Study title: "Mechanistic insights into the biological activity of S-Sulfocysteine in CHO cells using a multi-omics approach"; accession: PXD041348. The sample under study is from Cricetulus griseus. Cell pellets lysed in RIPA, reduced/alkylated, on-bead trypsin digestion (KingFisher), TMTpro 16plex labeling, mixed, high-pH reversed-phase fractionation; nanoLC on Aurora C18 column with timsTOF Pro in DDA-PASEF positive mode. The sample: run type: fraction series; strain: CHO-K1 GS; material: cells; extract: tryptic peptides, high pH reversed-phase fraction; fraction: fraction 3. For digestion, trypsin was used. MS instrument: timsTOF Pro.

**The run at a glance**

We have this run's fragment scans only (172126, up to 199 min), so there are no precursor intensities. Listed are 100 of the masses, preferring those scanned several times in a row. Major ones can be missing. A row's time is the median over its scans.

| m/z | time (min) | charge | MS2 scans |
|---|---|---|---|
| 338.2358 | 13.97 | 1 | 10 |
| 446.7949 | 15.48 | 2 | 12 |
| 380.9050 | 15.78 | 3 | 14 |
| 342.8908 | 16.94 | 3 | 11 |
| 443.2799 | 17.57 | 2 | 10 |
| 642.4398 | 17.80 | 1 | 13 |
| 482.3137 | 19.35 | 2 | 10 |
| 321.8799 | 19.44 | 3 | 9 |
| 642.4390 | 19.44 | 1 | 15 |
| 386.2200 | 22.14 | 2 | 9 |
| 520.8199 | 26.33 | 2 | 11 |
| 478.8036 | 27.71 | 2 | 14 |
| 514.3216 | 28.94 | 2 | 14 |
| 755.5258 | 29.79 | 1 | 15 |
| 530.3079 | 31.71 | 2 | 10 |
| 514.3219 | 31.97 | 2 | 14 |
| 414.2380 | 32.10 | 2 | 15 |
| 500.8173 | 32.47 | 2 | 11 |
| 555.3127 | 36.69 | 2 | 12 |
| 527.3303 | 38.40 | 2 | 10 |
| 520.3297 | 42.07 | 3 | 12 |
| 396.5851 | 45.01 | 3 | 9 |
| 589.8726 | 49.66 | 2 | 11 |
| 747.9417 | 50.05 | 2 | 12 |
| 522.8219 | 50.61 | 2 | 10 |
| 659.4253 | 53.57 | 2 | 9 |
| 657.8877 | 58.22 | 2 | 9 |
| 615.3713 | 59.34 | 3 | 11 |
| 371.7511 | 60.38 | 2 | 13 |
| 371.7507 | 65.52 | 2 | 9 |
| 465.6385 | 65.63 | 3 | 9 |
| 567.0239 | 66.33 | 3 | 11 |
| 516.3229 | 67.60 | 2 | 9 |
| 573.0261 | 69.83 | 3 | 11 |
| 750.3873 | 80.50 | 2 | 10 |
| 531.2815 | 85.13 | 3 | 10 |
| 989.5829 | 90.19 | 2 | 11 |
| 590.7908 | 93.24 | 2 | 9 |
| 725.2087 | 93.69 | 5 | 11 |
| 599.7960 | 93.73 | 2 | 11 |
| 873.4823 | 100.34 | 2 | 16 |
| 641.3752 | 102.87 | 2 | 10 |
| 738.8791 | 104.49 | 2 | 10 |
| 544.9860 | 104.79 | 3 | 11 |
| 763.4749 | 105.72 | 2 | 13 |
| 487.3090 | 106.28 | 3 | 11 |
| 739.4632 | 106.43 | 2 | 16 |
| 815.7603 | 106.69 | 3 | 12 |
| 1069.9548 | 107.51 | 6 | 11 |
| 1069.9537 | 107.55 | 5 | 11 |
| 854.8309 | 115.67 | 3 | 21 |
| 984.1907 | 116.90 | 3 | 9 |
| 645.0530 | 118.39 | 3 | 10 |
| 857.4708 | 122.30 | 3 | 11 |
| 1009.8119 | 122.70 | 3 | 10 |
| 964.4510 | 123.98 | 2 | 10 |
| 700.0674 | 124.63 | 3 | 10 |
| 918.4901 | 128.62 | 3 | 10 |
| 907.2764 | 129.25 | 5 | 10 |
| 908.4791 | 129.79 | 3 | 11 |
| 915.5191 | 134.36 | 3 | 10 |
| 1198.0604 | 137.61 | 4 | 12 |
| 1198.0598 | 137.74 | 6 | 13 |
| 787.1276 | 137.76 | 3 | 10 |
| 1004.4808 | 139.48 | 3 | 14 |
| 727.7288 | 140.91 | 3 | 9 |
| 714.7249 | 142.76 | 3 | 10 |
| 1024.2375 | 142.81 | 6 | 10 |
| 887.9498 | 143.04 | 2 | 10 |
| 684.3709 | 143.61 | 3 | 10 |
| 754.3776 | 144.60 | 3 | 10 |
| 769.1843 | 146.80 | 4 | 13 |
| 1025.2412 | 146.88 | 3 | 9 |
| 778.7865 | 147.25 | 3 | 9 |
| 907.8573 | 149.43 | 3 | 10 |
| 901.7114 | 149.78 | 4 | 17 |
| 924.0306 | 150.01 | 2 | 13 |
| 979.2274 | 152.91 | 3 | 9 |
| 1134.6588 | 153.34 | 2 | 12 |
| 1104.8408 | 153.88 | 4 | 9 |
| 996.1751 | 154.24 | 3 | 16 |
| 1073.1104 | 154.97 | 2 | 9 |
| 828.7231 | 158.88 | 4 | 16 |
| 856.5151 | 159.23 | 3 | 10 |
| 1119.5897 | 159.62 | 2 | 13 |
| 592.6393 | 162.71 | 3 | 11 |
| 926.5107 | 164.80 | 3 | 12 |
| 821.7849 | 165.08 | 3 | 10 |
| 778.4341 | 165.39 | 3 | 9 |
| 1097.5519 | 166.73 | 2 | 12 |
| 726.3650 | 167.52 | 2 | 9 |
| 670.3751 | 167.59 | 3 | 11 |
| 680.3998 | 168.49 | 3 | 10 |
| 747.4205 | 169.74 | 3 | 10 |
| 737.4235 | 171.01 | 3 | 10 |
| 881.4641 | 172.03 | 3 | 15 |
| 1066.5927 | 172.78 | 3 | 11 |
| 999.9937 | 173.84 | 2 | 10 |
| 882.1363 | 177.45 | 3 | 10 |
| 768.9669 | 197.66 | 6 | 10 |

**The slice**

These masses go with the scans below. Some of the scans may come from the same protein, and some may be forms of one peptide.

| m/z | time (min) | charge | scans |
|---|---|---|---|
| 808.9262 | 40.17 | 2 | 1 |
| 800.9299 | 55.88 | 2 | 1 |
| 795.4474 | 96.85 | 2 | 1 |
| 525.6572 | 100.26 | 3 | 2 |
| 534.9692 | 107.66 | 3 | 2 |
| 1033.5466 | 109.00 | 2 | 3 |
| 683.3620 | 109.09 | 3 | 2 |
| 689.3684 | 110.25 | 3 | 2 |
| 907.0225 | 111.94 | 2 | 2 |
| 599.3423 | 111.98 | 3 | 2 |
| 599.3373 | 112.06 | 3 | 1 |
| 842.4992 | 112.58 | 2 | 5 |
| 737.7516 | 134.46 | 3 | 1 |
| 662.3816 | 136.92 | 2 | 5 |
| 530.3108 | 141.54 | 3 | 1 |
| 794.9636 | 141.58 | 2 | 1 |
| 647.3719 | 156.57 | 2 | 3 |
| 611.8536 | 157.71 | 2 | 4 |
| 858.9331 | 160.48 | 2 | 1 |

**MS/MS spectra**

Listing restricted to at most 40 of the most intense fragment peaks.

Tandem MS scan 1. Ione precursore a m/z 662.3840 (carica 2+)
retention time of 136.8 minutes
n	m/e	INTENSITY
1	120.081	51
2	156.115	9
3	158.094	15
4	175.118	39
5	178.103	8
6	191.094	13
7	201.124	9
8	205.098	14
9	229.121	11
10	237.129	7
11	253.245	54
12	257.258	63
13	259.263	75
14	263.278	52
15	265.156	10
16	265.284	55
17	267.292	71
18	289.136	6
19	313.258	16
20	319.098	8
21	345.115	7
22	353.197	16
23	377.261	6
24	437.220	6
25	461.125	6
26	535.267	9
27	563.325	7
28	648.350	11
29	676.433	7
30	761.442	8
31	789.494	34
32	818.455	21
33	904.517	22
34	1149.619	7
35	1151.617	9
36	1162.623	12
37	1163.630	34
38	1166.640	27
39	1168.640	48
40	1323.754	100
ID: (+304.21)-DDLLGFALR (very strong, 99%)
Protein: Phosphoserine aminotransferase (Psat1, A0A8C2QFJ2)
Peak labels: 120.081 immonium F, 158.094 y1-NH3, 175.118 y1, 535.267 b2, 563.325 y5, 648.350 b3, 789.494 y7, 818.455 b5, 904.517 y8, 1323.754 parent

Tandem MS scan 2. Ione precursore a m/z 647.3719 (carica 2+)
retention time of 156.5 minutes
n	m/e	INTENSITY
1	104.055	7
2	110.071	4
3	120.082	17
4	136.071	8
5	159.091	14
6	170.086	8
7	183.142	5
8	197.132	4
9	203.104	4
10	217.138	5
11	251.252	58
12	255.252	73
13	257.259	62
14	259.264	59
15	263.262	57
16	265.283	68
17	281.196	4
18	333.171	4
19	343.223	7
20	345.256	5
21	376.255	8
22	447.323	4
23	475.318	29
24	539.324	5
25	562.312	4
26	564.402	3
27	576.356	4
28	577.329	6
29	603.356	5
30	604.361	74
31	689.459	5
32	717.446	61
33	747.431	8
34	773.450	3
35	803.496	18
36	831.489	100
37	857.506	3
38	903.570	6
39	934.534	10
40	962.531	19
ID: (+304.21)-AVELNMISL (strong, 95%)
Protein: Phosphoserine aminotransferase (Psat1, A0A8C2QFJ2)
Peak labels: 104.055 immonium M, 376.255 b1, 447.323 a2, 475.318 b2, 604.361 b3, 717.446 b4, 803.496 a5, 831.489 b5, 934.534 a6, 962.531 b6

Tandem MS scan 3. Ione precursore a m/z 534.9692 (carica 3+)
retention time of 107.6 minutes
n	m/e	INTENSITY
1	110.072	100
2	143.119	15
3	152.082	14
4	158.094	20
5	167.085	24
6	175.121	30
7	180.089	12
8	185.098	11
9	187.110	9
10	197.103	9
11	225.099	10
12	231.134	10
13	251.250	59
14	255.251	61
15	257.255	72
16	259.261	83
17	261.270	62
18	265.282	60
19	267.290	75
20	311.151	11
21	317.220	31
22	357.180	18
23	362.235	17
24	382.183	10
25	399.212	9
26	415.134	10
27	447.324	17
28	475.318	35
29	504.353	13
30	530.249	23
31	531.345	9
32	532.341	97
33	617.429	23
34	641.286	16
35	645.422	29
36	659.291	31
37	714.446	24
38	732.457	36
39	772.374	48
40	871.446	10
ID: (+304.21)-GLGISVLEMSHR (very strong, 99%)
Protein: Phosphoserine aminotransferase (Psat1, A0A8C2QFJ2)
Peak labels: 110.072 immonium H, 158.094 y1-NH3, 175.121 y1, 197.103 int(SH-CO), 225.099 int(SH), 362.235 b1, 382.183 y3-NH3, 399.212 y3, 447.324 a2, 475.318 b2, 530.249 y4, 532.341 b3, 617.429 a4, 641.286 y5-H2O, 645.422 b4, 659.291 y5, 714.446 b5-H2O, 732.457 b5, 772.374 y6, 871.446 y7

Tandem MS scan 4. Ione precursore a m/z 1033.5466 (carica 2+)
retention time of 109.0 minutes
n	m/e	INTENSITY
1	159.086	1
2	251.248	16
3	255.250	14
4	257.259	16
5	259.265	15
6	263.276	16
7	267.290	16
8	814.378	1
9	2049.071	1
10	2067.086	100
ID: (+304.21)-C(+57.02)ADYVVTGTWSAK(+304.21) (weak, 60%)
Protein: Phosphoserine aminotransferase (Psat1, A0A8C2QFJ2), if the peptide is right
Peak labels: 814.378 b4

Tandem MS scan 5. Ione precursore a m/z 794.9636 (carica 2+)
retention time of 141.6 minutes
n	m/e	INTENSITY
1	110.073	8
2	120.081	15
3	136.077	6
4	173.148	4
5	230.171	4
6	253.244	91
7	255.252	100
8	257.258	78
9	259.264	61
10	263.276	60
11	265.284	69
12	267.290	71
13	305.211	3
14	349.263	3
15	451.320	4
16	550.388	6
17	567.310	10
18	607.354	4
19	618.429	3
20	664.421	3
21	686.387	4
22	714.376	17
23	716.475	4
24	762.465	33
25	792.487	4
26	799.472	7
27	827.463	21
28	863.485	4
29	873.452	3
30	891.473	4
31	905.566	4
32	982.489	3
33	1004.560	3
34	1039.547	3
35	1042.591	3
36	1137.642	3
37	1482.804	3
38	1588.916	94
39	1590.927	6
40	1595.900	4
ID: (+304.21)-FDFIPDVK(+304.21) (strong, 85%)
Protein: Phosphoserine aminotransferase (Psat1, A0A8C2QFJ2)
Peak labels: 120.081 immonium F, 451.320 y1, 550.388 y2, 567.310 b2, 686.387 a3, 714.376 b3, 762.465 y4, 799.472 a4, 827.463 b4, 1039.547 b6, 1137.642 y7, 1588.916 parent

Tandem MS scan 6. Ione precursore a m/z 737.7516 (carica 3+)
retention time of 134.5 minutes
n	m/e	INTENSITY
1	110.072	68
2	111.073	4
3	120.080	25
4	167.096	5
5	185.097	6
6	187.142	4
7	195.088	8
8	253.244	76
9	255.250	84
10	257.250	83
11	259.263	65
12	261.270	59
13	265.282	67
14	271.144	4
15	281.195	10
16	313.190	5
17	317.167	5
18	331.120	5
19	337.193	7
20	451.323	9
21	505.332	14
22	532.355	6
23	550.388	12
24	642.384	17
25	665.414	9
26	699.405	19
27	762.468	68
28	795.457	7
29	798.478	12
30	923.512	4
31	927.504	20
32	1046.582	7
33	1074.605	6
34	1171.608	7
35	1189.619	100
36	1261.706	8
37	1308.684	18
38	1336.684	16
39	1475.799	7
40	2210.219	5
Compared with scan 5, the neutral mass is about 622.32 Da heavier. The peaks in common include scan 5's y1, y2 and y4. Moved by the same mass: that scan's b2 to 1189.619 (b8 here), b3 to 1336.684 (b9 here).
ID: (+304.21)-TVHGVEFDFIPDVK(+304.21) (very strong, 99%)
Protein: Phosphoserine aminotransferase (Psat1, A0A8C2QFJ2)
Peak labels: 110.072 immonium H, 120.080 immonium F, 195.088 int(HG), 451.323 y1, 505.332 b2, 550.388 y2, 642.384 b3, 665.414 y3, 699.405 b4, 762.468 y4, 798.478 b5, 927.504 b6, 1074.605 b7, 1171.608 b8-H2O, 1189.619 b8, 1308.684 a9, 1336.684 b9

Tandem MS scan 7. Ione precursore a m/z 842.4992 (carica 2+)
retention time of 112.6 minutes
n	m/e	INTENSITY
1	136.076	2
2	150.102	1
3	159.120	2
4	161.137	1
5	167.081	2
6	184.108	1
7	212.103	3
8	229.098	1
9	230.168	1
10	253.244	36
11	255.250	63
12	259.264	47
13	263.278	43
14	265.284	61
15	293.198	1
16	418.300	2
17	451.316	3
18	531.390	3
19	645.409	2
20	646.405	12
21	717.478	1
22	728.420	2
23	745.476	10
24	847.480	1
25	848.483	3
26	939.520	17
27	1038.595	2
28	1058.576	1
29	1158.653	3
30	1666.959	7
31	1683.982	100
ID: (+304.21)-LLDVPNNYK(+304.21) (strong, 85%)
Protein: Phosphoserine aminotransferase (Psat1, A0A8C2QFJ2)
Peak labels: 136.076 immonium Y, 418.300 b1, 451.316 y1, 531.390 b2, 646.405 b3, 717.478 a4, 728.420 y3, 745.476 b4, 939.520 y5, 1038.595 y6, 1683.982 parent

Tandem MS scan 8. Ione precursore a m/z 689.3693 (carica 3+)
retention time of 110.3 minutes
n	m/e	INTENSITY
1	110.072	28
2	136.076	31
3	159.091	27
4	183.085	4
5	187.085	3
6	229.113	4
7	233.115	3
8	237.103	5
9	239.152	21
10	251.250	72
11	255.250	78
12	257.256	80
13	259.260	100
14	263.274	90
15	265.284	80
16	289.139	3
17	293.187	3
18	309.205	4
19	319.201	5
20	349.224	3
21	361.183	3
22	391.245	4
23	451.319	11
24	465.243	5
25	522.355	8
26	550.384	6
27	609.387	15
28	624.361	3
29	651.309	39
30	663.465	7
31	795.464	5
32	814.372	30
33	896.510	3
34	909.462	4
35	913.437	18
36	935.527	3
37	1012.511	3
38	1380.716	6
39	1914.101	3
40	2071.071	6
ID: (+304.21)-C(+57.02)ADYVVTGTWSAK(+304.21) (very strong, 99%)
Protein: Phosphoserine aminotransferase (Psat1, A0A8C2QFJ2)
Peak labels: 136.076 immonium Y, 159.091 immonium W, 451.319 y1, 465.243 b1, 522.355 y2, 609.387 y3, 651.309 b3, 795.464 y4, 814.372 b4, 896.510 y5, 913.437 b5, 935.527 y6-H2O, 1012.511 b6

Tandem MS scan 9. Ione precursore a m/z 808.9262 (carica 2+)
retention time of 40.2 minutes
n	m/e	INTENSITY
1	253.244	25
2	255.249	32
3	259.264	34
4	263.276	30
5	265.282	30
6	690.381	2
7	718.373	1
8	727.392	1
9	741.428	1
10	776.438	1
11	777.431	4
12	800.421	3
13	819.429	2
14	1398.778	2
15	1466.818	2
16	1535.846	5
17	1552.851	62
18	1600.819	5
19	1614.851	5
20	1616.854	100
ID: (+304.21)-NNGGATAM(+15.99)EK(+304.21) (strong, 90%)
Protein: Phosphoserine aminotransferase (Psat1, A0A8C2QFJ2)
Peak labels: 690.381 a5, 718.373 b5, 727.392 y3, 800.421 parent-NH3^2, 819.429 b6, 1616.854 parent

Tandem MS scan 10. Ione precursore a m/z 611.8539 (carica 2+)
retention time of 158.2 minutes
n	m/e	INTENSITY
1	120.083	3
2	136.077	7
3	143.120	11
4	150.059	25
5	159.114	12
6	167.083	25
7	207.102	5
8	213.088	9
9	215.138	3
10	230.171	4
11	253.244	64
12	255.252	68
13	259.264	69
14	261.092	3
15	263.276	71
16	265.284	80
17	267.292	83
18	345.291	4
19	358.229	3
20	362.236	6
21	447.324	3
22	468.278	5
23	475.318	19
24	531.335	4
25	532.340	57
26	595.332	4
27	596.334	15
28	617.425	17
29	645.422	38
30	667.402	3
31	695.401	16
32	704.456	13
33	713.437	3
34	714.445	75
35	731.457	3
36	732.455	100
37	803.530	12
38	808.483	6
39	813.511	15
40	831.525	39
Relative to scan 3, the neutral mass is about 380.19 Da lighter. Shared peaks include that scan's b1, b2, b3, b4 and b5. Shifted by that mass: that scan's y4 to 150.059 (y1 here).
ID: (+304.21)-GLGISVLEM (very strong, 99%)
Protein: Phosphoserine aminotransferase (Psat1, A0A8C2QFJ2)
Peak labels: 150.059 y1, 261.092 y2-H2O, 362.236 b1, 447.324 a2, 475.318 b2, 532.340 b3, 617.425 a4, 645.422 b4, 704.456 a5, 714.445 b5-H2O, 732.455 b5, 803.530 a6, 813.511 b6-H2O, 831.525 b6

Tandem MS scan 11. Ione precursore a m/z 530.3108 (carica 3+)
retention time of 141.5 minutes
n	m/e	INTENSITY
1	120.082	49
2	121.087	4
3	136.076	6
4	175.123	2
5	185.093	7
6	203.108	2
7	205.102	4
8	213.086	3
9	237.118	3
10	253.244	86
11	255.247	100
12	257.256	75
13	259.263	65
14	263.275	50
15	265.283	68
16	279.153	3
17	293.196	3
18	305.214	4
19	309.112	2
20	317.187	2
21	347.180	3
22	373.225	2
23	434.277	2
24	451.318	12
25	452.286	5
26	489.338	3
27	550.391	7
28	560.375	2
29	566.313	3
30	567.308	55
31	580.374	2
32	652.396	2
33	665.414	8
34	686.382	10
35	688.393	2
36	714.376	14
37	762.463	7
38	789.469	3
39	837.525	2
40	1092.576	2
The same neutral mass as scan 5, at another charge and at about the same time. The peaks in common include scan 5's b2, b3, y1, y2 and y4.
ID: (+304.21)-FDFIPDVK(+304.21) (very strong, 99%)
Protein: Phosphoserine aminotransferase (Psat1, A0A8C2QFJ2)
Peak labels: 120.082 immonium F, 121.087 immonium F isotope, 305.214 tag ion, 373.225 y4-NH3^2, 451.318 y1, 452.286 b1, 550.391 y2, 567.308 b2, 665.414 y3, 686.382 a3, 714.376 b3, 762.463 y4

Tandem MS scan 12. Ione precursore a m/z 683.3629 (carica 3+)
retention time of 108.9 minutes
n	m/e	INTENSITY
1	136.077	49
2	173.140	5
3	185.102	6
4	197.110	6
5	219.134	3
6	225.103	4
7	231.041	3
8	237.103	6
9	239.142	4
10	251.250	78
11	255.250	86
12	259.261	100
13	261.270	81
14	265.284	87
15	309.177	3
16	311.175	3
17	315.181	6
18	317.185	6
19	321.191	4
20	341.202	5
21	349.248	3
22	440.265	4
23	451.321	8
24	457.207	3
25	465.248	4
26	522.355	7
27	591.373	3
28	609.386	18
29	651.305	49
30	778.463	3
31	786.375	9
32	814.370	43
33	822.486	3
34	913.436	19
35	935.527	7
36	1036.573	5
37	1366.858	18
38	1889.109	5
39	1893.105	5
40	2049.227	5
Relative to scan 8, the neutral mass is about 18.02 Da lighter. Shared peaks include that scan's b1, b3, b4, b5, y1, y2 and y3.
ID: (+304.21)-C(+57.02)ADYVVTGT(-18.01)WSAK(+304.21) (moderate, 70%); (+304.21)-C(+57.02)ADYVVT(-18.01)GTWSAK(+304.21) (very weak, 15%)
Positional isomers that this scan does not fully resolve.
Protein: Phosphoserine aminotransferase (Psat1, A0A8C2QFJ2)
Peak labels for the first candidate: 136.077 immonium Y, 451.321 y1, 465.248 b1, 522.355 y2, 591.373 y3-H2O, 609.386 y3, 651.305 b3, 786.375 a4, 814.370 b4, 913.436 b5, 935.527 y6, 1036.573 y7

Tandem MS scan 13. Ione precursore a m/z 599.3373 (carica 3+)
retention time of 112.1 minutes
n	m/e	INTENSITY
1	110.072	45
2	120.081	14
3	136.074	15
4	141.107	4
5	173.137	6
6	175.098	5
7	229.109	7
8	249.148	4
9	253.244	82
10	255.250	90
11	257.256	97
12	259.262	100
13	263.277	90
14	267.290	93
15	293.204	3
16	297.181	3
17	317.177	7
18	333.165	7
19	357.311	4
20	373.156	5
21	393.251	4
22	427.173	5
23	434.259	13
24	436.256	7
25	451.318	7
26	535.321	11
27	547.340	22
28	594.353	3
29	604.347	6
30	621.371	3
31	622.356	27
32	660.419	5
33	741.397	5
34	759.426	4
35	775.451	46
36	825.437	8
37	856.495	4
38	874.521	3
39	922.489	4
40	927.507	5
ID: (+304.21)-ELLDVPNN(-17.03)YK(+304.21) (very weak, 20%); (+304.21)-ELLDVPN(-17.03)NYK(+304.21) (very weak, 20%)
Positional isomers that this scan does not fully resolve.
Protein: Phosphoserine aminotransferase (Psat1, A0A8C2QFJ2), if the peptide is right
Peak labels for the first candidate: 136.074 immonium Y, 434.259 b1, 451.318 y1, 547.340 b2, 660.419 b3, 775.451 b4, 825.437 y4, 856.495 b5-H2O, 874.521 b5, 922.489 y5

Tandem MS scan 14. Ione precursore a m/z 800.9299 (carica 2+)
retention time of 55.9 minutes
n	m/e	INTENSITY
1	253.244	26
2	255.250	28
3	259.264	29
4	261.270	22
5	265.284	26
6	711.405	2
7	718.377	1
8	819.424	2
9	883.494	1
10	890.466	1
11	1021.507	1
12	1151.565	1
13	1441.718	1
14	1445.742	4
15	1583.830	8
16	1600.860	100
Relative to scan 9, the neutral mass is about 15.99 Da lighter. The peaks in common include that scan's b5 and b6. Moved by the same mass: scan 9's y3 to 711.405.
ID: (+304.21)-NNGGATAMEK(+304.21) (strong, 90%)
Protein: Phosphoserine aminotransferase (Psat1, A0A8C2QFJ2)
Peak labels: 711.405 y3, 718.377 b5, 819.424 b6, 883.494 y5, 890.466 b7, 1021.507 b8, 1600.860 parent

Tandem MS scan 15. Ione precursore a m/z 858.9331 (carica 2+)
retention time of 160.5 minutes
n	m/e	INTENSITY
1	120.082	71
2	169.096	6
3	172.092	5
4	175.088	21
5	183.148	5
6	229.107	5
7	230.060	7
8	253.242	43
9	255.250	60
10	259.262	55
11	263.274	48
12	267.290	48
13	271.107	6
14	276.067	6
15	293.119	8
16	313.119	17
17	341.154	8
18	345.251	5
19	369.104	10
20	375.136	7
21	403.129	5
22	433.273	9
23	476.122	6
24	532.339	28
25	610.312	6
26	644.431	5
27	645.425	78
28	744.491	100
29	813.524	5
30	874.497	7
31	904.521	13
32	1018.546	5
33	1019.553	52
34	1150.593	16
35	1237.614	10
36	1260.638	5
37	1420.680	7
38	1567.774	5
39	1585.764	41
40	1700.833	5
ID: (+304.21)-GAVLVC(+57.02)DMSSNFL (very strong, 99%)
Protein: Phosphoserine aminotransferase (Psat1, A0A8C2QFJ2)
Peak labels: 120.082 immonium F, 433.273 b2, 532.339 b3, 645.425 b4, 744.491 b5, 904.521 b6, 1019.553 b7, 1150.593 b8, 1237.614 b9, 1420.680 b11-H2O, 1567.774 b12-H2O, 1585.764 b12

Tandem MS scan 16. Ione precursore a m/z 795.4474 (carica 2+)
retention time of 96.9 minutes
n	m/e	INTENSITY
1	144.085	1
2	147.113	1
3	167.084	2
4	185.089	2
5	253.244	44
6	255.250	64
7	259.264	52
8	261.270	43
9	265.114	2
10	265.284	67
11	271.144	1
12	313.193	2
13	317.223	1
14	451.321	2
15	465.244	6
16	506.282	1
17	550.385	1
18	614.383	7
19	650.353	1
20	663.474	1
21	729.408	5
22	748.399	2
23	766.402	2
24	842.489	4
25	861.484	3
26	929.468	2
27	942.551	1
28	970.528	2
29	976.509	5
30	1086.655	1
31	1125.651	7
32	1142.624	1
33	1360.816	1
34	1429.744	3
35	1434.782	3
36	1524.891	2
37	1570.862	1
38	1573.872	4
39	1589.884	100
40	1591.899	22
ID: (+304.21)-C(+57.02)PSVLDYK(+304.21) (moderate, 80%)
Protein: Phosphoserine aminotransferase (Psat1, A0A8C2QFJ2), if the peptide is right
Peak labels: 451.321 y1, 465.244 b1, 506.282 y6-NH3^2, 614.383 y2, 729.408 y3, 748.399 b4, 842.489 y4, 861.484 b5, 976.509 b6, 1125.651 y7, 1589.884 parent

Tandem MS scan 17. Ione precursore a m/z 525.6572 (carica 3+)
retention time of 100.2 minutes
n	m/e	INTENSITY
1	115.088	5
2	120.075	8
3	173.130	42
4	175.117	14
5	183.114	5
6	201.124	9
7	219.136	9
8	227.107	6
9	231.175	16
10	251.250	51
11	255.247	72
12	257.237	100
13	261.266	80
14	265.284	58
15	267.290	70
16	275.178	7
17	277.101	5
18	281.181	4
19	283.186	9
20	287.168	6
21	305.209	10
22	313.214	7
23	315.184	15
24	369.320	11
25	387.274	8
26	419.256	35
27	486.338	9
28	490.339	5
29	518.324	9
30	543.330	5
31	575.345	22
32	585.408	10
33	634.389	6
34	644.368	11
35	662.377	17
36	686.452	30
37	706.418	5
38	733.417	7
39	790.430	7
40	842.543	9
ID: (+304.21)-NVGSAGVTVVIVR (very strong, 99%)
Protein: Phosphoserine aminotransferase (Psat1, A0A8C2QFJ2)
Peak labels: 175.117 y1, 387.274 y3, 419.256 b1, 486.338 y4, 518.324 b2, 575.345 b3, 585.408 y5, 644.368 b4-H2O, 662.377 b4, 686.452 y6, 733.417 b5, 790.430 b6, 842.543 y8

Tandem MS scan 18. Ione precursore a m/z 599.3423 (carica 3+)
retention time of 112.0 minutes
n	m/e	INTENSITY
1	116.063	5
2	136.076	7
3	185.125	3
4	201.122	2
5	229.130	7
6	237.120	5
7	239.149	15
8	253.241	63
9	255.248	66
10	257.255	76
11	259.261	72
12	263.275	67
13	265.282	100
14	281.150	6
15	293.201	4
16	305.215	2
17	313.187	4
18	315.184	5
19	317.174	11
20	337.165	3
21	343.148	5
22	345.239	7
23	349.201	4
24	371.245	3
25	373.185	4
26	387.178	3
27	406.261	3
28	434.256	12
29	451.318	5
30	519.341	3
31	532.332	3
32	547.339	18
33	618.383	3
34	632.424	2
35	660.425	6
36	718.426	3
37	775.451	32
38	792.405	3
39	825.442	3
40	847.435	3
ID: (+304.21)-ELLDVPNN(-17.03)YK(+304.21) (very weak, 20%); (+304.21)-ELLDVPN(-17.03)NYK(+304.21) (very weak, 20%)
Positional isomers that this scan does not fully resolve.
Protein: Phosphoserine aminotransferase (Psat1, A0A8C2QFJ2), if the peptide is right
Peak labels for the first candidate: 136.076 immonium Y, 305.215 tag ion, 406.261 a1, 434.256 b1, 451.318 y1, 519.341 a2, 547.339 b2, 632.424 a3, 660.425 b3, 775.451 b4, 825.442 y4

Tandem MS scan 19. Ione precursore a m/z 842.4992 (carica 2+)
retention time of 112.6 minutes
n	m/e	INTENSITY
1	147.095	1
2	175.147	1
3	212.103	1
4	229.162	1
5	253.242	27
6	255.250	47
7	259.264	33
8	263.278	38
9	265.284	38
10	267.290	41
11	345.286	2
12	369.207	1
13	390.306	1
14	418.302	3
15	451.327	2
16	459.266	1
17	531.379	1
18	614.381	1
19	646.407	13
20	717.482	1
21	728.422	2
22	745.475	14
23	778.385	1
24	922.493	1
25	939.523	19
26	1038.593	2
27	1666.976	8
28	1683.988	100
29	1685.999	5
The same precursor as scan 7 and at about the same time. Recurring here: scan 7's b1, b2, b3, b4, y1, y3, y5 and y6.
ID: (+304.21)-LLDVPNNYK(+304.21) (strong, 90%)
Protein: Phosphoserine aminotransferase (Psat1, A0A8C2QFJ2)
Peak labels: 390.306 a1, 418.302 b1, 451.327 y1, 531.379 b2, 614.381 y2, 646.407 b3, 717.482 a4, 728.422 y3, 745.475 b4, 922.493 y5-NH3, 939.523 y5, 1038.593 y6, 1683.988 parent

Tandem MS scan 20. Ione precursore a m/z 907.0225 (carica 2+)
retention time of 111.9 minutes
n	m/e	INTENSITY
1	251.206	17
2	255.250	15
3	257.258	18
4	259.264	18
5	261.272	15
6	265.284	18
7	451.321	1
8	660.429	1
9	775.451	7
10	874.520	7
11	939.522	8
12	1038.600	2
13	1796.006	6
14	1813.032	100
Compared with scan 7, this peptide measures about 129.05 Da heavier. Recurring here: scan 7's y1, y5 and y6. Shifted by that mass: that scan's b2 to 660.429 (b3 here), b3 to 775.451 (b4 here), b4 to 874.520 (b5 here).
ID: (+304.21)-ELLDVPNNYK(+304.21) (strong, 90%)
Protein: Phosphoserine aminotransferase (Psat1, A0A8C2QFJ2)
Peak labels: 451.321 y1, 660.429 b3, 775.451 b4, 874.520 b5, 939.522 y5, 1038.600 y6, 1813.032 parent

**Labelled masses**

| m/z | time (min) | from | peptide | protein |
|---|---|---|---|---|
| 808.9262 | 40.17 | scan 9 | (+304.21)-NNGGATAM(+15.99)EK(+304.21) | Psat1 |
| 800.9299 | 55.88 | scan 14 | (+304.21)-NNGGATAMEK(+304.21) | Psat1 |
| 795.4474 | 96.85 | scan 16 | (+304.21)-C(+57.02)PSVLDYK(+304.21) (uncertain) | Psat1, if the peptide is right |
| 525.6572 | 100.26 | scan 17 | (+304.21)-NVGSAGVTVVIVR | Psat1 |
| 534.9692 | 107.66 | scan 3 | (+304.21)-GLGISVLEMSHR | Psat1 |
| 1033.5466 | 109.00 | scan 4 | (+304.21)-C(+57.02)ADYVVTGTWSAK(+304.21) (uncertain) | Psat1, if the peptide is right |
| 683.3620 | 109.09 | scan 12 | (+304.21)-C(+57.02)ADYVVTGT(-18.01)WSAK(+304.21) (site uncertain) | Psat1 |
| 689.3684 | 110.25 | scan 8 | (+304.21)-C(+57.02)ADYVVTGTWSAK(+304.21) | Psat1 |
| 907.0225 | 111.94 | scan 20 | (+304.21)-ELLDVPNNYK(+304.21) | Psat1 |
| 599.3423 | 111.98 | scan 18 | (+304.21)-ELLDVPNN(-17.03)YK(+304.21) (only a guess) | Psat1, if the peptide is right |
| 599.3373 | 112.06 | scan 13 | (+304.21)-ELLDVPNN(-17.03)YK(+304.21) (only a guess) | Psat1, if the peptide is right |
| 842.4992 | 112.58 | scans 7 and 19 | (+304.21)-LLDVPNNYK(+304.21) | Psat1 |
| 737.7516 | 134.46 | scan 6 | (+304.21)-TVHGVEFDFIPDVK(+304.21) | Psat1 |
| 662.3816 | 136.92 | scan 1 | (+304.21)-DDLLGFALR | Psat1 |
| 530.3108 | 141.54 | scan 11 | (+304.21)-FDFIPDVK(+304.21) | Psat1 |
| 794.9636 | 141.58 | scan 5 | (+304.21)-FDFIPDVK(+304.21) | Psat1 |
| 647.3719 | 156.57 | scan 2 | (+304.21)-AVELNMISL | Psat1 |
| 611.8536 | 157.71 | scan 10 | (+304.21)-GLGISVLEM | Psat1 |
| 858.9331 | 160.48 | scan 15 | (+304.21)-GAVLVC(+57.02)DMSSNFL | Psat1 |

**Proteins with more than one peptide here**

- Scans 1, 2, 3, 5, 6, 7, 8, 9, 10, 11, 12, 14, 15, 17, 19 and 20: 12 peptides of Phosphoserine aminotransferase (Psat1, A0A8C2QFJ2). These scans cover residues 34-45, 62-71, 98-110, 156-182, 201-222, 260-269 and 324-332 of its 370 residues. Scans 4, 13, 16 and 18 may belong here too.